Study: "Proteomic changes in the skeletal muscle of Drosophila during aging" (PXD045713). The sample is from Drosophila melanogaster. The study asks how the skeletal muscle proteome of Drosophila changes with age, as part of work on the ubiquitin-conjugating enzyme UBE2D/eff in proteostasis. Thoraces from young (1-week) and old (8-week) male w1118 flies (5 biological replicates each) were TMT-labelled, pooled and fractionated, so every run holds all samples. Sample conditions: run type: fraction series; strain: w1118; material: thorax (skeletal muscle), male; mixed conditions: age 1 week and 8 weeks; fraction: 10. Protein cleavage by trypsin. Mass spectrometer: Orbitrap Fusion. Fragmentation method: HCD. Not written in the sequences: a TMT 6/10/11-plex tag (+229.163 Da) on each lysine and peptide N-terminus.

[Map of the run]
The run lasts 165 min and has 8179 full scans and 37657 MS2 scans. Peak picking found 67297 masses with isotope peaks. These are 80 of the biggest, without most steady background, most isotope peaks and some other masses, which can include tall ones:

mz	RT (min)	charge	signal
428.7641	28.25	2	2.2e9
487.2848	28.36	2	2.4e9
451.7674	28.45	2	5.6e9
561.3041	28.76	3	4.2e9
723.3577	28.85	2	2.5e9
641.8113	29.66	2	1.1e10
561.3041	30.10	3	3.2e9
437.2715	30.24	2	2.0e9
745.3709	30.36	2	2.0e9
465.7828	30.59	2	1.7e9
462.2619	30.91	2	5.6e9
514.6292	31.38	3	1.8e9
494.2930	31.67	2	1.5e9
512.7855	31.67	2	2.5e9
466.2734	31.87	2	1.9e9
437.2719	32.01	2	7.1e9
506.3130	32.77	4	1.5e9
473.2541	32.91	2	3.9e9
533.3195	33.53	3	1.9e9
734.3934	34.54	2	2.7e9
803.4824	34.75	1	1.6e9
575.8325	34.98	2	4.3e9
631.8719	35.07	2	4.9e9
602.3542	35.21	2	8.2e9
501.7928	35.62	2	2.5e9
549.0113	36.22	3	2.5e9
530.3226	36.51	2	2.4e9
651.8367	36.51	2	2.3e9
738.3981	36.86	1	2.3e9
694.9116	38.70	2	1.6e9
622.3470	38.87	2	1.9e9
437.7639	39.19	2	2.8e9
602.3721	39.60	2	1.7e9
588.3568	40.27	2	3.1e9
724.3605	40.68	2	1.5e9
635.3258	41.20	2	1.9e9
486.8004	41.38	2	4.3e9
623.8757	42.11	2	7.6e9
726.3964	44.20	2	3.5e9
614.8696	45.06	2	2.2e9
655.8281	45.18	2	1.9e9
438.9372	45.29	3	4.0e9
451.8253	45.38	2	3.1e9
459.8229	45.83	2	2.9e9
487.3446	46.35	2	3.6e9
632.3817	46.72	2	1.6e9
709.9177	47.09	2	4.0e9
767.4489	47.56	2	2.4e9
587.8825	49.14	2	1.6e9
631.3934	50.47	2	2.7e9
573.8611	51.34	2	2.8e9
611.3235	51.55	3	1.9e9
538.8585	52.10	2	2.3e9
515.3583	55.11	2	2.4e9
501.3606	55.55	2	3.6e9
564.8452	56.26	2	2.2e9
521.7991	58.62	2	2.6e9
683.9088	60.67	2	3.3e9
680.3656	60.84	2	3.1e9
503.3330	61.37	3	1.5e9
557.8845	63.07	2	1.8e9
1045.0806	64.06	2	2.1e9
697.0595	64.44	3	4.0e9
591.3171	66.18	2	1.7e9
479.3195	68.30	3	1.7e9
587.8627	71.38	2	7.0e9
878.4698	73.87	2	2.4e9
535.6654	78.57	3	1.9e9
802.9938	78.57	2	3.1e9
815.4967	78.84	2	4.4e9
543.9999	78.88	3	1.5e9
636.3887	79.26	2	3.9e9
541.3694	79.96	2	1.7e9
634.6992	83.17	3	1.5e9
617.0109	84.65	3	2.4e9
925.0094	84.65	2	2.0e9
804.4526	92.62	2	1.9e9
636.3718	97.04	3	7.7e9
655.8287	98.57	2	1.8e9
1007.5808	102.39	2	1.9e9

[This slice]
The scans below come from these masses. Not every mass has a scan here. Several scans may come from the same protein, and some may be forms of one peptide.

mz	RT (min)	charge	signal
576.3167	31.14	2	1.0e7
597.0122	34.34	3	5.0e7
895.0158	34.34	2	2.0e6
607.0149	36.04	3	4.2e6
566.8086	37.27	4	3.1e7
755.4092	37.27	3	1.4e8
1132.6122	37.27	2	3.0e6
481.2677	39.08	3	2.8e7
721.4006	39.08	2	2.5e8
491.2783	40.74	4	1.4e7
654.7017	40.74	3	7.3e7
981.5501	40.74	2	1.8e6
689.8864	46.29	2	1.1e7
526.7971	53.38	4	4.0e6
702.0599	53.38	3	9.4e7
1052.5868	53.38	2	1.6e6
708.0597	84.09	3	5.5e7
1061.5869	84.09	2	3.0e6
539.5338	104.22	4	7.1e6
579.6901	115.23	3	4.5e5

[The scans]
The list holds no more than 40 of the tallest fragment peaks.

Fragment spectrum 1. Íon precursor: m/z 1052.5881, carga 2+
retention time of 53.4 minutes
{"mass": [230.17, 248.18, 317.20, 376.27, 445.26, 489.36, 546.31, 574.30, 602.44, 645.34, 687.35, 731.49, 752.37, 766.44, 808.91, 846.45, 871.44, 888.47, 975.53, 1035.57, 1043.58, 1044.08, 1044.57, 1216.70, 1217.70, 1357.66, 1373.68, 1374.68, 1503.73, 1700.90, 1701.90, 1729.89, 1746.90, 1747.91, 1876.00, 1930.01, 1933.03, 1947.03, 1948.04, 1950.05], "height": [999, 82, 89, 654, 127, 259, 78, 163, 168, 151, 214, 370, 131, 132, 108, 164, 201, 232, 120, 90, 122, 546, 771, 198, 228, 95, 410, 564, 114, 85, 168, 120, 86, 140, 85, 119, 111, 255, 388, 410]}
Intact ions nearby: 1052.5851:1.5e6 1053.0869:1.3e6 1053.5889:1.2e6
Peptide call: SQEASRPSSVDELLK
P(correct): 99%
Source protein: Microtubule-associated protein futsch (futsch, Q9W596)
Peak labels:
tag ion: 230.17
b1+: 317.20
y1+: 376.27
b2+: 445.26
y2+: 489.36
a3+: 546.31
b3+: 574.30
y3+: 602.44
b4+: 645.34
b11++: 687.35
y4+: 731.49
b6-NH3+: 871.44
b6+: 888.47
parent-H2O++: 1043.58
parent-NH3++: 1044.08
parent-NH3++ isotope: 1044.57
y9+: 1216.70
y9+ isotope: 1217.70
b11+: 1373.68
b11+ isotope: 1374.68

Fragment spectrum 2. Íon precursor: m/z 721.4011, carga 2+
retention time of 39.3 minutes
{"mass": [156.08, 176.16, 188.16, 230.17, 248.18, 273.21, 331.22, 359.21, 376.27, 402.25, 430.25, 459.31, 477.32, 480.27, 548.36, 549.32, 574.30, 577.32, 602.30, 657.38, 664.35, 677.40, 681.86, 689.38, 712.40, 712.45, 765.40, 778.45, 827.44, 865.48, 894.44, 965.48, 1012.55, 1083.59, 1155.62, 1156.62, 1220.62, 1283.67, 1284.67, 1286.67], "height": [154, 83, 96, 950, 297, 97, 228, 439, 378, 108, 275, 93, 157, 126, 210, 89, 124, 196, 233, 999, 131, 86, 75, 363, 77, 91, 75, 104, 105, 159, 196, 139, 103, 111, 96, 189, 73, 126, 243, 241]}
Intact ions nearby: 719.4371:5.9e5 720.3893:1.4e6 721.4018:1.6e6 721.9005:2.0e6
Peptide call: EAFSTEATK
P(correct): 99%
Source protein: Microtubule-associated protein futsch (futsch, Q9W596)
Peak labels:
tag ion: 230.17
a1+: 331.22
b1+: 359.21
y1+: 376.27
a2+: 402.25
b2+: 430.25
y2-H2O+: 459.31
y2+: 477.32
y3+: 548.36
a3+: 549.32
b3+: 577.32
b4+: 664.35
y4+: 677.40
parent-H2O++: 712.40
b5+: 765.40
y5+: 778.45
y6+: 865.48
b6+: 894.44
b7+: 965.48
y7+: 1012.55
y8+: 1083.59

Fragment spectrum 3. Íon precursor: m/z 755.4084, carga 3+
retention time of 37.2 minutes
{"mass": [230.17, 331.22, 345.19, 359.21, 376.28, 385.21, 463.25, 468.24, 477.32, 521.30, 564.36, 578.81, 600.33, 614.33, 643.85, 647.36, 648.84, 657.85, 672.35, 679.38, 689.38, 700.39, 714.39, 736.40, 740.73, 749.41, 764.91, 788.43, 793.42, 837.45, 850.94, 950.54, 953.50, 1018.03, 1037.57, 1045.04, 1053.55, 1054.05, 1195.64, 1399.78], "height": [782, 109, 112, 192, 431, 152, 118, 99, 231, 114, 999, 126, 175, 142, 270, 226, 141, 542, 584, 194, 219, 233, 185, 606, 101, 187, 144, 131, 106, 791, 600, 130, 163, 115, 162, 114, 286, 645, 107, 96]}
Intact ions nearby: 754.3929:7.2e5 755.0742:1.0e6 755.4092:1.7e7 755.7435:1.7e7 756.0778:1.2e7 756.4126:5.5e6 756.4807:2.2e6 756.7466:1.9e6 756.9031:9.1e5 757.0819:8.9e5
Peptide call: ESSRPPSVSASITGDSTK
P(correct): 99%
Source protein: Microtubule-associated protein futsch (futsch, Q9W596)
Peak labels:
tag ion: 230.17
a1+: 331.22
b4++: 345.19
b1+: 359.21
y1+: 376.28
b5-NH3++: 385.21
PPSVS internal: 468.24
y2+: 477.32
y3+: 564.36
b9++: 578.81
b10++: 614.33
b11-H2O++: 648.84
b11++: 657.85
b4-NH3+: 672.35
y4+: 679.38
b4+: 689.38
b12++: 714.39
y5+: 736.40
parent-H2O+++: 749.41
b13++: 764.91
y14++: 788.43
b14++: 793.42
y6+: 837.45
b15++: 850.94
y7+: 950.54
y8+: 1037.57
y10+: 1195.64

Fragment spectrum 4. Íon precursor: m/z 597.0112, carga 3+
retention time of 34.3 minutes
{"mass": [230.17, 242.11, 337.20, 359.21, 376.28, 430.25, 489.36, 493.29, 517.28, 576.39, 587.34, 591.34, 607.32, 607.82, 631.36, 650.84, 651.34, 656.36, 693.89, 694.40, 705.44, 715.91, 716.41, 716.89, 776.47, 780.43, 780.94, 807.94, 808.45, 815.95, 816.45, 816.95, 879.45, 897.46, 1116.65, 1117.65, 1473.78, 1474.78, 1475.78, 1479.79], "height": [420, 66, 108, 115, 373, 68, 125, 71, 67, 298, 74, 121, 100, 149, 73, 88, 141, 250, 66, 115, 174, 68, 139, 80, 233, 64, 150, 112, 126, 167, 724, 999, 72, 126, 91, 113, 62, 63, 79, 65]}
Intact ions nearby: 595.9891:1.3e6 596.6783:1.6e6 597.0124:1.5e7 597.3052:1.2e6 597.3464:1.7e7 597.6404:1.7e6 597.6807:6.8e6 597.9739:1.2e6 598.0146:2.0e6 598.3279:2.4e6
Peptide call: EASRPGSVAESIK
P(correct): 99%
Source protein: Microtubule-associated protein futsch (futsch, Q9W596)
Peak labels:
tag ion: 230.17
PGS internal: 242.11
b4++: 337.20
b1+: 359.21
y1+: 376.28
b2+: 430.25
y2+: 489.36
b3+: 517.28
y3+: 576.39
b10++: 607.32
b10++ isotope: 607.82
b11++: 650.84
b4-NH3+: 656.36
y4+: 705.44
y12++: 715.91
y5+: 776.47
b7-NH3+: 897.46
y9+: 1116.65
y9+ isotope: 1117.65

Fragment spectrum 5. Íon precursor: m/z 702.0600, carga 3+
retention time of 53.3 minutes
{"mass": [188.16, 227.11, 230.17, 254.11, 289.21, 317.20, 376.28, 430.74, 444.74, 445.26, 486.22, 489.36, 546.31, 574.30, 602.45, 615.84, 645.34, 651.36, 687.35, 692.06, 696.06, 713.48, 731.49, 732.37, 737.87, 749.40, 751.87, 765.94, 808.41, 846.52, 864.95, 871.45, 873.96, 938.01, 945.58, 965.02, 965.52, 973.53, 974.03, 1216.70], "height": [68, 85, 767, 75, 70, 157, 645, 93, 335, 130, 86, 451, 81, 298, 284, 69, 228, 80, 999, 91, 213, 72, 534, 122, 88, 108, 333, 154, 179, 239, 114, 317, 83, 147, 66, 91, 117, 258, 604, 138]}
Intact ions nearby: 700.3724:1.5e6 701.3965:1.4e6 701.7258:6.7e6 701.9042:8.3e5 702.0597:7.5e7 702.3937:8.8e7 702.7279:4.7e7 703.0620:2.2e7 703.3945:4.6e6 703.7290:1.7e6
The same neutral mass as scan 1, in a different charge state and at about the same time. The peaks in common include that scan's b3+, b4+, b11++, y1+, y2+, y3+, y4+ and y9+.
Peptide call: SQEASRPSSVDELLK
P(correct): 99%
Source protein: Microtubule-associated protein futsch (futsch, Q9W596)
Peak labels:
tag ion: 230.17
a1+: 289.21
b1+: 317.20
y1+: 376.28
b6++: 444.74
b2+: 445.26
PSSVD internal: 486.22
y2+: 489.36
a3+: 546.31
b3+: 574.30
y3+: 602.45
b4+: 645.34
b11++: 687.35
parent-H2O+++: 696.06
y4-H2O+: 713.48
y4+: 731.49
b5+: 732.37
b12++: 751.87
y12++: 765.94
b13++: 808.41
y5+: 846.52
b14++: 864.95
b6-NH3+: 871.45
y6+: 945.58
y9+: 1216.70

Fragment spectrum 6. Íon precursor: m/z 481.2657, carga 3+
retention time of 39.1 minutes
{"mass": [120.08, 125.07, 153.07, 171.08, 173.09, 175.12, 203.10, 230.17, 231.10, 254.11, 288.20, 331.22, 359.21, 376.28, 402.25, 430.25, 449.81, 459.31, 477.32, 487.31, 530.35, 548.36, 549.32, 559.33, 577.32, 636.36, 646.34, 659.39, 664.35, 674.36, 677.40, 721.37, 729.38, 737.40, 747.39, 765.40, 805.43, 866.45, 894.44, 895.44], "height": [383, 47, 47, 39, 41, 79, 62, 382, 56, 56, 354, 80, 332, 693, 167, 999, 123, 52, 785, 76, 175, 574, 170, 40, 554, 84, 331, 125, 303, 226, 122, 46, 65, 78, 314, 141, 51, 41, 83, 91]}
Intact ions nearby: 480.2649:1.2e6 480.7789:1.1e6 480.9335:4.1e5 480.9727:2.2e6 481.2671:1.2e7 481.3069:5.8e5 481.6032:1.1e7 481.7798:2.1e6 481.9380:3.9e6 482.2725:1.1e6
Same neutral mass as scan 2, in a different charge state and at about the same time. Shared peaks include scan 2's b3+, b4+, b5+, b6+, y1+, y2+, y3+ and y4+.
Peptide call: EAFSTEATK
P(correct): 90%
Source protein: Microtubule-associated protein futsch (futsch, Q9W596)
Peak labels:
Imm-F: 120.08
AT internal: 173.09
TE-CO internal: 203.10
tag ion: 230.17
TE internal: 231.10
a1+: 331.22
b1+: 359.21
y1+: 376.28
a2+: 402.25
b2+: 430.25
y2-H2O+: 459.31
y2+: 477.32
y3-H2O+: 530.35
y3+: 548.36
a3+: 549.32
b3+: 577.32
a4+: 636.36
b4-H2O+: 646.34
y4-H2O+: 659.39
b4+: 664.35
y4+: 677.40
a5+: 737.40
b5-H2O+: 747.39
b5+: 765.40
a6+: 866.45
b6+: 894.44
b6+ isotope: 895.44

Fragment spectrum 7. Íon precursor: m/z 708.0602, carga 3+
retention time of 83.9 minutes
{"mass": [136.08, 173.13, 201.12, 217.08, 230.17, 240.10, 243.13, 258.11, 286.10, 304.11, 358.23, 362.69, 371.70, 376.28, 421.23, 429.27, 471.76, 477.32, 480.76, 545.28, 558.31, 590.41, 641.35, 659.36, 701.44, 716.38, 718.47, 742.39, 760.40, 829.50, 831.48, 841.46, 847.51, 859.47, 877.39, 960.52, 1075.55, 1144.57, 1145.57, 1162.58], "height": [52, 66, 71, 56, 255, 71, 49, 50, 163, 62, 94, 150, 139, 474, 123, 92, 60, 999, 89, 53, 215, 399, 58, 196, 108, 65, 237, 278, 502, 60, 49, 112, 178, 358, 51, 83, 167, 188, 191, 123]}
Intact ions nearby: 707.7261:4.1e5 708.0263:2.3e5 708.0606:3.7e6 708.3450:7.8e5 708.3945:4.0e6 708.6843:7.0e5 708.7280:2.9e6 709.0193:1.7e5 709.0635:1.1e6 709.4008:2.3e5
Peptide call: QAETTVTDSLEQLTK
P(correct): 99%
Source protein: Microtubule-associated protein futsch (futsch, Q9W596)
Peak labels:
TV-CO internal: 173.13
TV internal: 201.12
TD internal: 217.08
tag ion: 230.17
EQ-H2O internal: 240.10
LE internal: 243.13
EQ internal: 258.11
TDS-H2O internal: 286.10
TDS internal: 304.11
b1+: 358.23
y1+: 376.28
b2+: 429.27
y2+: 477.32
b3+: 558.31
y3+: 590.41
b4-H2O+: 641.35
b4+: 659.36
y4-NH3+: 701.44
y4+: 718.47
b5-H2O+: 742.39
b5+: 760.40
y5-H2O+: 829.50
a6+: 831.48
b6-H2O+: 841.46
y5+: 847.51
b6+: 859.47
b7+: 960.52
b8+: 1075.55
b9-H2O+: 1144.57
b9-H2O+ isotope: 1145.57
b9+: 1162.58

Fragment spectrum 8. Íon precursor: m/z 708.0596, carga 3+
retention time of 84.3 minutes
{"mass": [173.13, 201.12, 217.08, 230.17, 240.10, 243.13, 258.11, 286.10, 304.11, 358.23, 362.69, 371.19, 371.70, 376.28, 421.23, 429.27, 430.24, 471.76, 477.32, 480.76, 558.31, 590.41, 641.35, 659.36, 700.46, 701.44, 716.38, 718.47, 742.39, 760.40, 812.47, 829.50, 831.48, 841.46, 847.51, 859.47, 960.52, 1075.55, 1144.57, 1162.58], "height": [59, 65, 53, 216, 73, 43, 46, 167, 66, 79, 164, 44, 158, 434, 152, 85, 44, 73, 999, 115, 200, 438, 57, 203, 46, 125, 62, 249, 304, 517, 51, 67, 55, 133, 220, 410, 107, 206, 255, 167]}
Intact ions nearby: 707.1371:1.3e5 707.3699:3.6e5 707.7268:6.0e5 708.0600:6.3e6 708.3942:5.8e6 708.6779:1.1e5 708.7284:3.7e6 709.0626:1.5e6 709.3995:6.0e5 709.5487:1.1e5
The same precursor as scan 7 and at about the same time. The peaks in common include scan 7's b7+, b8+, b9+, y1+, y2+, y3+, y4+ and y5+.
Peptide call: QAETTVTDSLEQLTK
P(correct): 99%
Source protein: Microtubule-associated protein futsch (futsch, Q9W596)
Peak labels:
TV-CO internal: 173.13
TV internal: 201.12
TD internal: 217.08
tag ion: 230.17
EQ-H2O internal: 240.10
LE internal: 243.13
EQ internal: 258.11
TDS-H2O internal: 286.10
TDS internal: 304.11
b1+: 358.23
LEQ internal: 371.19
y1+: 376.28
b2+: 429.27
y2+: 477.32
b3+: 558.31
y3+: 590.41
b4-H2O+: 641.35
b4+: 659.36
y4-H2O+: 700.46
y4-NH3+: 701.44
y4+: 718.47
b5-H2O+: 742.39
b5+: 760.40
y5-H2O+: 829.50
a6+: 831.48
b6-H2O+: 841.46
y5+: 847.51
b6+: 859.47
b7+: 960.52
b8+: 1075.55
b9-H2O+: 1144.57
b9+: 1162.58

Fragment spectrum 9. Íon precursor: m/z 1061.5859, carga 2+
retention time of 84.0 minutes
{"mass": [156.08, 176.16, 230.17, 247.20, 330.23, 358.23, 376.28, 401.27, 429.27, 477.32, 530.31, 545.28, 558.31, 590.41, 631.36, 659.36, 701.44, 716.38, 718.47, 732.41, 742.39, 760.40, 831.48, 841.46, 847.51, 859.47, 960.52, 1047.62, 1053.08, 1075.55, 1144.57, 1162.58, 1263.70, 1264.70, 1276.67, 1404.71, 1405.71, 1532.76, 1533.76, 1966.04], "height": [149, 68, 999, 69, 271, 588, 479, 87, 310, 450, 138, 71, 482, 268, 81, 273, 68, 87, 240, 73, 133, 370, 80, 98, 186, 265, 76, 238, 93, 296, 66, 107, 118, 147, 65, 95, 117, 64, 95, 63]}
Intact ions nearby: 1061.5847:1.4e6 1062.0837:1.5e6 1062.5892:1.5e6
Same neutral mass as scan 8, at another charge and at about the same time. Recurring here: scan 8's b7+, b8+, b9+, y1+, y2+, y3+, y4+ and y5+.
Peptide call: QAETTVTDSLEQLTK
P(correct): 99%
Source protein: Microtubule-associated protein futsch (futsch, Q9W596)
Peak labels:
tag ion: 230.17
a1+: 330.23
b1+: 358.23
y1+: 376.28
a2+: 401.27
b2+: 429.27
y2+: 477.32
a3+: 530.31
b3+: 558.31
y3+: 590.41
a4+: 631.36
b4+: 659.36
y4-NH3+: 701.44
y4+: 718.47
y11++: 732.41
b5-H2O+: 742.39
b5+: 760.40
a6+: 831.48
b6-H2O+: 841.46
y5+: 847.51
b6+: 859.47
b7+: 960.52
y7+: 1047.62
parent-NH3++: 1053.08
b8+: 1075.55
b9-H2O+: 1144.57
b9+: 1162.58
y9+: 1263.70
y9+ isotope: 1264.70
b11+: 1404.71
b11+ isotope: 1405.71
b12+: 1532.76
b12+ isotope: 1533.76

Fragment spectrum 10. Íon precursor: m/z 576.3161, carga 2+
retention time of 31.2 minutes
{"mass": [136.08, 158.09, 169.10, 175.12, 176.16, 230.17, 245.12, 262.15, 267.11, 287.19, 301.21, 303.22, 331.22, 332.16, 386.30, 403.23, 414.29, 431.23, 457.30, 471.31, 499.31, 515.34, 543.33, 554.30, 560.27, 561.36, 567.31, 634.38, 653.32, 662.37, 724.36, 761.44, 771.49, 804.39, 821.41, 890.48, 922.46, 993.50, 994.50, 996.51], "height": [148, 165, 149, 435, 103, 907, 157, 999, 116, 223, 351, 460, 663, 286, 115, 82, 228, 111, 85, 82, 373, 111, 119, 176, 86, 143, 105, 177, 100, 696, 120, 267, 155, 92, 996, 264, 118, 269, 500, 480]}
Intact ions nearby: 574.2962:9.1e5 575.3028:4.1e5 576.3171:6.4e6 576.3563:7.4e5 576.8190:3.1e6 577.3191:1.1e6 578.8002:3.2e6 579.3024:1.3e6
Peptide call: TPAYVESR
P(correct): 99%
Source protein: LD44824p (vlc, Q7K1T1)
Peak labels:
Imm-Y: 136.08
y1-NH3+: 158.09
PA internal: 169.10
y1+: 175.12
tag ion: 230.17
y2-NH3+: 245.12
y2+: 262.15
a1+: 303.22
b1+: 331.22
PAY internal: 332.16
PAYV internal: 431.23
a3+: 471.31
b3+: 499.31
PAYVE internal: 560.27
parent-H2O++: 567.31
a4+: 634.38
y5+: 653.32
b4+: 662.37
y6+: 724.36
b5+: 761.44
y7-NH3+: 804.39
y7+: 821.41
b6+: 890.48

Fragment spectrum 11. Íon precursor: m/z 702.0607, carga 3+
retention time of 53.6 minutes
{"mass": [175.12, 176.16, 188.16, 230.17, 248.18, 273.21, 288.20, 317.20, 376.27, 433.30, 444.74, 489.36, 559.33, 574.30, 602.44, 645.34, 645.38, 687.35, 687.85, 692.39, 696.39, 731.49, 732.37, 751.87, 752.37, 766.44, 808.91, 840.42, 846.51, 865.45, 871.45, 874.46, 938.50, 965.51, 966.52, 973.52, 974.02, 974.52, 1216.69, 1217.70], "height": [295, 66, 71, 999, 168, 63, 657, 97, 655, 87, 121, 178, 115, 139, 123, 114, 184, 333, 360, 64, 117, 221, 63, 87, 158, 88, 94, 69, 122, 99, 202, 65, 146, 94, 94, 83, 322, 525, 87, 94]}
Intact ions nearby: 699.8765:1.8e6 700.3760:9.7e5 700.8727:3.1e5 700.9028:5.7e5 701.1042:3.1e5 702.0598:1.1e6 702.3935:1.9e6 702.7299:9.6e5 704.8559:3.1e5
Same neutral mass as scan 1, at another charge and at about the same time. Recurring here: that scan's b3+, b4+, b11++, y1+, y2+, y3+, y4+ and y9+.
Peptide call: SQEASRPSSVDELLK
P(correct): 99%
Source protein: Microtubule-associated protein futsch (futsch, Q9W596)
Peak labels:
tag ion: 230.17
b1+: 317.20
y1+: 376.27
b6++: 444.74
y2+: 489.36
b3+: 574.30
y3+: 602.44
b4+: 645.34
b11++: 687.35
b11++ isotope: 687.85
parent-NH3+++: 696.39
y4+: 731.49
b5+: 732.37
b12++: 751.87
b12++ isotope: 752.37
y5+: 846.51
b6-NH3+: 871.45
y9+: 1216.69
y9+ isotope: 1217.70

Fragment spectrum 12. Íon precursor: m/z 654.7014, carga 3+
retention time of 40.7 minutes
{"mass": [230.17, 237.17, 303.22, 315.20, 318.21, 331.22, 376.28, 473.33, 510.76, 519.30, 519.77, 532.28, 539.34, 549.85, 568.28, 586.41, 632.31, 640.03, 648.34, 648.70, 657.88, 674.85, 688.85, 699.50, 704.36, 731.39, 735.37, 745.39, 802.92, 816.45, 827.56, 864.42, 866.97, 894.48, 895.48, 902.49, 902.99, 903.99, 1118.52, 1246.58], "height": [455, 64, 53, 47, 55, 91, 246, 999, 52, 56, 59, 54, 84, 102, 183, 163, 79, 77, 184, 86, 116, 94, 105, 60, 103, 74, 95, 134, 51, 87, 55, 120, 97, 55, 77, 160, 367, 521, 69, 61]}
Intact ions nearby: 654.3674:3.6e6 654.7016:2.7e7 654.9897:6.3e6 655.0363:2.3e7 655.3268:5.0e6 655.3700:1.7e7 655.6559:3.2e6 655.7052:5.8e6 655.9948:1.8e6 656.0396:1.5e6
Peptide call: TTSESERDQLLPK
P(correct): 99%
Source protein: Microtubule-associated protein futsch (futsch, Q9W596)
Peak labels:
tag ion: 230.17
y2++: 237.17
a1+: 303.22
b1+: 331.22
y1+: 376.28
y2+: 473.33
b7++: 510.76
b3+: 519.30
y7++: 549.85
b8++: 568.28
y3+: 586.41
b9++: 632.31
b4+: 648.34
parent-H2O+++: 648.70
y9++: 657.88
b10++: 688.85
y4+: 699.50
b5+: 735.37
b11++: 745.39
y12++: 816.45
y5+: 827.56
b6+: 864.42
b8-NH3+: 1118.52
b9-NH3+: 1246.58

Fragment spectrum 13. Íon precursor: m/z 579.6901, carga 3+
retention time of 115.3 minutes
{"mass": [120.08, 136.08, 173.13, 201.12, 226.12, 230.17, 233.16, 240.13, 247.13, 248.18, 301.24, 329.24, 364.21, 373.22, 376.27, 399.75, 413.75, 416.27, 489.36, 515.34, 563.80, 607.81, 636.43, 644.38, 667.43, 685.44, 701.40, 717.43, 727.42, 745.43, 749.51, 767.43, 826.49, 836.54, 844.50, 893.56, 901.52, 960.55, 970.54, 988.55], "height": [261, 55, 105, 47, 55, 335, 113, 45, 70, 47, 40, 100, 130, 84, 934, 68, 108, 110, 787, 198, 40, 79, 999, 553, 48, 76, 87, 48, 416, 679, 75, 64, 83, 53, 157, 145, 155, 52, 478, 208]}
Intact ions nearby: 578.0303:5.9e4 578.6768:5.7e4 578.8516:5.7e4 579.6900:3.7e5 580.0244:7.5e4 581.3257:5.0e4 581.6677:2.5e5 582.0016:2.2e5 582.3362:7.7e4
Peptide call: VSVETVGSIFIK
P(correct): 99%
Source protein: Protein snakeskin (Ssk, Q9VW87)
Peak labels:
Imm-F: 120.08
TV-CO internal: 173.13
TV internal: 201.12
tag ion: 230.17
a1+: 301.24
b1+: 329.24
y1+: 376.27
b2+: 416.27
y2+: 489.36
b3+: 515.34
y3+: 636.43
b4+: 644.38
a5+: 717.43
b5-H2O+: 727.42
b5+: 745.43
y4+: 749.51
b6-H2O+: 826.49
y5+: 836.54
b6+: 844.50
y6+: 893.56
b7+: 901.52
a8+: 960.55
b8-H2O+: 970.54
b8+: 988.55

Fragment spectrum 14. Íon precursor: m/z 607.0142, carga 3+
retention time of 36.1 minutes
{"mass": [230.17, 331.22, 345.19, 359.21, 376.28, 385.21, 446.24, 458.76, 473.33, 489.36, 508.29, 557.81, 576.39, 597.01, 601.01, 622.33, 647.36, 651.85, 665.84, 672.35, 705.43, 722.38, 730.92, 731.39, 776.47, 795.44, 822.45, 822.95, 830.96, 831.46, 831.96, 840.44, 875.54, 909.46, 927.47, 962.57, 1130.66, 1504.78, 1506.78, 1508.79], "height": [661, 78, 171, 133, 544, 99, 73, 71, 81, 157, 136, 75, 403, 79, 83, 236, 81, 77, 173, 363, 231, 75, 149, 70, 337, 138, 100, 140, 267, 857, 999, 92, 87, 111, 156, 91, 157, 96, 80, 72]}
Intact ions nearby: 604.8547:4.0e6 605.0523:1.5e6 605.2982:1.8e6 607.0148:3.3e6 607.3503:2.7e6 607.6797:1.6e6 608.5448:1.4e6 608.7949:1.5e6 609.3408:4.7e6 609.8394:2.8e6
Peptide call: ESSRPASVAESIK
P(correct): 99%
Source protein: Microtubule-associated protein futsch (futsch, Q9W596)
Peak labels:
tag ion: 230.17
a1+: 331.22
b4++: 345.19
b1+: 359.21
y1+: 376.28
b5-NH3++: 385.21
b2+: 446.24
y2+: 489.36
b9++: 557.81
y3+: 576.39
parent-H2O+++: 601.01
b10++: 622.33
b11++: 665.84
b4-NH3+: 672.35
y4+: 705.43
b12++: 722.38
y12++: 730.92
y5+: 776.47
b6-NH3+: 840.44
y6+: 875.54
b7-NH3+: 927.47
y7+: 962.57
y9+: 1130.66

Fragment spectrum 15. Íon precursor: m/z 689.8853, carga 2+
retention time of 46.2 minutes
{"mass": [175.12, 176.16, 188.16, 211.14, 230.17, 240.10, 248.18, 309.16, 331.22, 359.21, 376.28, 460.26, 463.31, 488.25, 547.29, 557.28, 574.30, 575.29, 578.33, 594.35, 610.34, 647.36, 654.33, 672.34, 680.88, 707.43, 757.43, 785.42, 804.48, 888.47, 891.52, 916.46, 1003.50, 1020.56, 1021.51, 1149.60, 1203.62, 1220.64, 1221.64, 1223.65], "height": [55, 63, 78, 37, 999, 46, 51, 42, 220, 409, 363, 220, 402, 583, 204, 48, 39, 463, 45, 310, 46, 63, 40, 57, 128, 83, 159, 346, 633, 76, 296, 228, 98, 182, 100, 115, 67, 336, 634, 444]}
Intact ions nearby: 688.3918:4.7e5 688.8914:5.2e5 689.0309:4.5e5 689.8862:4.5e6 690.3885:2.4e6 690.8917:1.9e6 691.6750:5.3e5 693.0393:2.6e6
Peptide call: EESPLMSK
P(correct): 99%
Source protein: Microtubule-associated protein futsch (futsch, Q9W596)
Peak labels:
PL internal: 211.14
tag ion: 230.17
a1+: 331.22
b1+: 359.21
y1+: 376.28
a2+: 460.26
y2+: 463.31
b2+: 488.25
a3+: 547.29
b3-H2O+: 557.28
b3+: 575.29
y3+: 594.35
b4-H2O+: 654.33
b4+: 672.34
parent-H2O++: 680.88
y4+: 707.43
a5+: 757.43
b5+: 785.42
y5+: 804.48
a6+: 888.47
y6+: 891.52
b6+: 916.46
b7+: 1003.50
y7+: 1020.56

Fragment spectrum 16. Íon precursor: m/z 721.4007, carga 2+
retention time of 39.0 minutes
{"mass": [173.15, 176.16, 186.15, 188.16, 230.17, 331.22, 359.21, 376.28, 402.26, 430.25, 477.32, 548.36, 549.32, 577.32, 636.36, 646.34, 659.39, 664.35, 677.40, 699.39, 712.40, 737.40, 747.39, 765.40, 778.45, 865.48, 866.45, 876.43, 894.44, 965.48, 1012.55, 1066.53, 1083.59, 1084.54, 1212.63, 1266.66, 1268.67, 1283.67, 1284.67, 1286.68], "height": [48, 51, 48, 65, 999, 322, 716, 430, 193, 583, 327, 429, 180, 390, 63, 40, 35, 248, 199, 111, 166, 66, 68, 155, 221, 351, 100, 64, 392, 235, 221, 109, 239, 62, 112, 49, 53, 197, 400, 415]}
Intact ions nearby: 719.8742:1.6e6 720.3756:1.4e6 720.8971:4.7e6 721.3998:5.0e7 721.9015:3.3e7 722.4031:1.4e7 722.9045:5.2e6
The same precursor as scan 2 and at about the same time. Shared peaks include that scan's y1+, y2+, y3+, y4+, y5+, y6+, y7+ and y8+.
Peptide call: EAFSTEATK
P(correct): 99%
Source protein: Microtubule-associated protein futsch (futsch, Q9W596)
Peak labels:
tag ion: 230.17
a1+: 331.22
b1+: 359.21
y1+: 376.28
a2+: 402.26
b2+: 430.25
y2+: 477.32
y3+: 548.36
a3+: 549.32
b3+: 577.32
a4+: 636.36
b4-H2O+: 646.34
y4-H2O+: 659.39
b4+: 664.35
y4+: 677.40
parent-H2O++: 712.40
a5+: 737.40
b5-H2O+: 747.39
b5+: 765.40
y5+: 778.45
y6+: 865.48
a6+: 866.45
b6-H2O+: 876.43
b6+: 894.44
b7+: 965.48
y7+: 1012.55
b8+: 1066.53
y8+: 1083.59

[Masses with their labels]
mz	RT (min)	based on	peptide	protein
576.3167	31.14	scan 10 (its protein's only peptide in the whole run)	TPAYVESR	vlc (rests on one peptide)
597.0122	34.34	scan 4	EASRPGSVAESIK	futsch
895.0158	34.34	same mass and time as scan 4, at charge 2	EASRPGSVAESIK	futsch
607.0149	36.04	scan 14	ESSRPASVAESIK	futsch
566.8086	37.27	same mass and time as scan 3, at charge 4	ESSRPPSVSASITGDSTK	futsch
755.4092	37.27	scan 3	ESSRPPSVSASITGDSTK	futsch
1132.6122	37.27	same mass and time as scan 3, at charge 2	ESSRPPSVSASITGDSTK	futsch
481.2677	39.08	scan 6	EAFSTEATK	futsch
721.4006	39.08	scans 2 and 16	EAFSTEATK	futsch
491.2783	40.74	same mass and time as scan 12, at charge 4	TTSESERDQLLPK	futsch
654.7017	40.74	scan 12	TTSESERDQLLPK	futsch
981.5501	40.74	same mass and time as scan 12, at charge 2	TTSESERDQLLPK	futsch
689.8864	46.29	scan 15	EESPLMSK	futsch
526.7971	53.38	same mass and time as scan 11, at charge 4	SQEASRPSSVDELLK	futsch
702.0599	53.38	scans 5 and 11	SQEASRPSSVDELLK	futsch
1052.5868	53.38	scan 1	SQEASRPSSVDELLK	futsch
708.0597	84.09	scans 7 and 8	QAETTVTDSLEQLTK	futsch
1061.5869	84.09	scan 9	QAETTVTDSLEQLTK	futsch
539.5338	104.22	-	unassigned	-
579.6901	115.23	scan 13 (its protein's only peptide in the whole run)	VSVETVGSIFIK	Ssk (rests on one peptide)

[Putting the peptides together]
- Scans 1, 2, 3, 4, 5, 6, 7, 8, 9, 11, 12, 14, 15 and 16: 8 peptides of Microtubule-associated protein futsch (futsch, Q9W596). These scans cover residues 2549-2561, 2952-2969, 3114-3128, 3429-3436, 4029-4041, 4308-4322, 4686-4694 and 5057-5069 of its 5495 residues.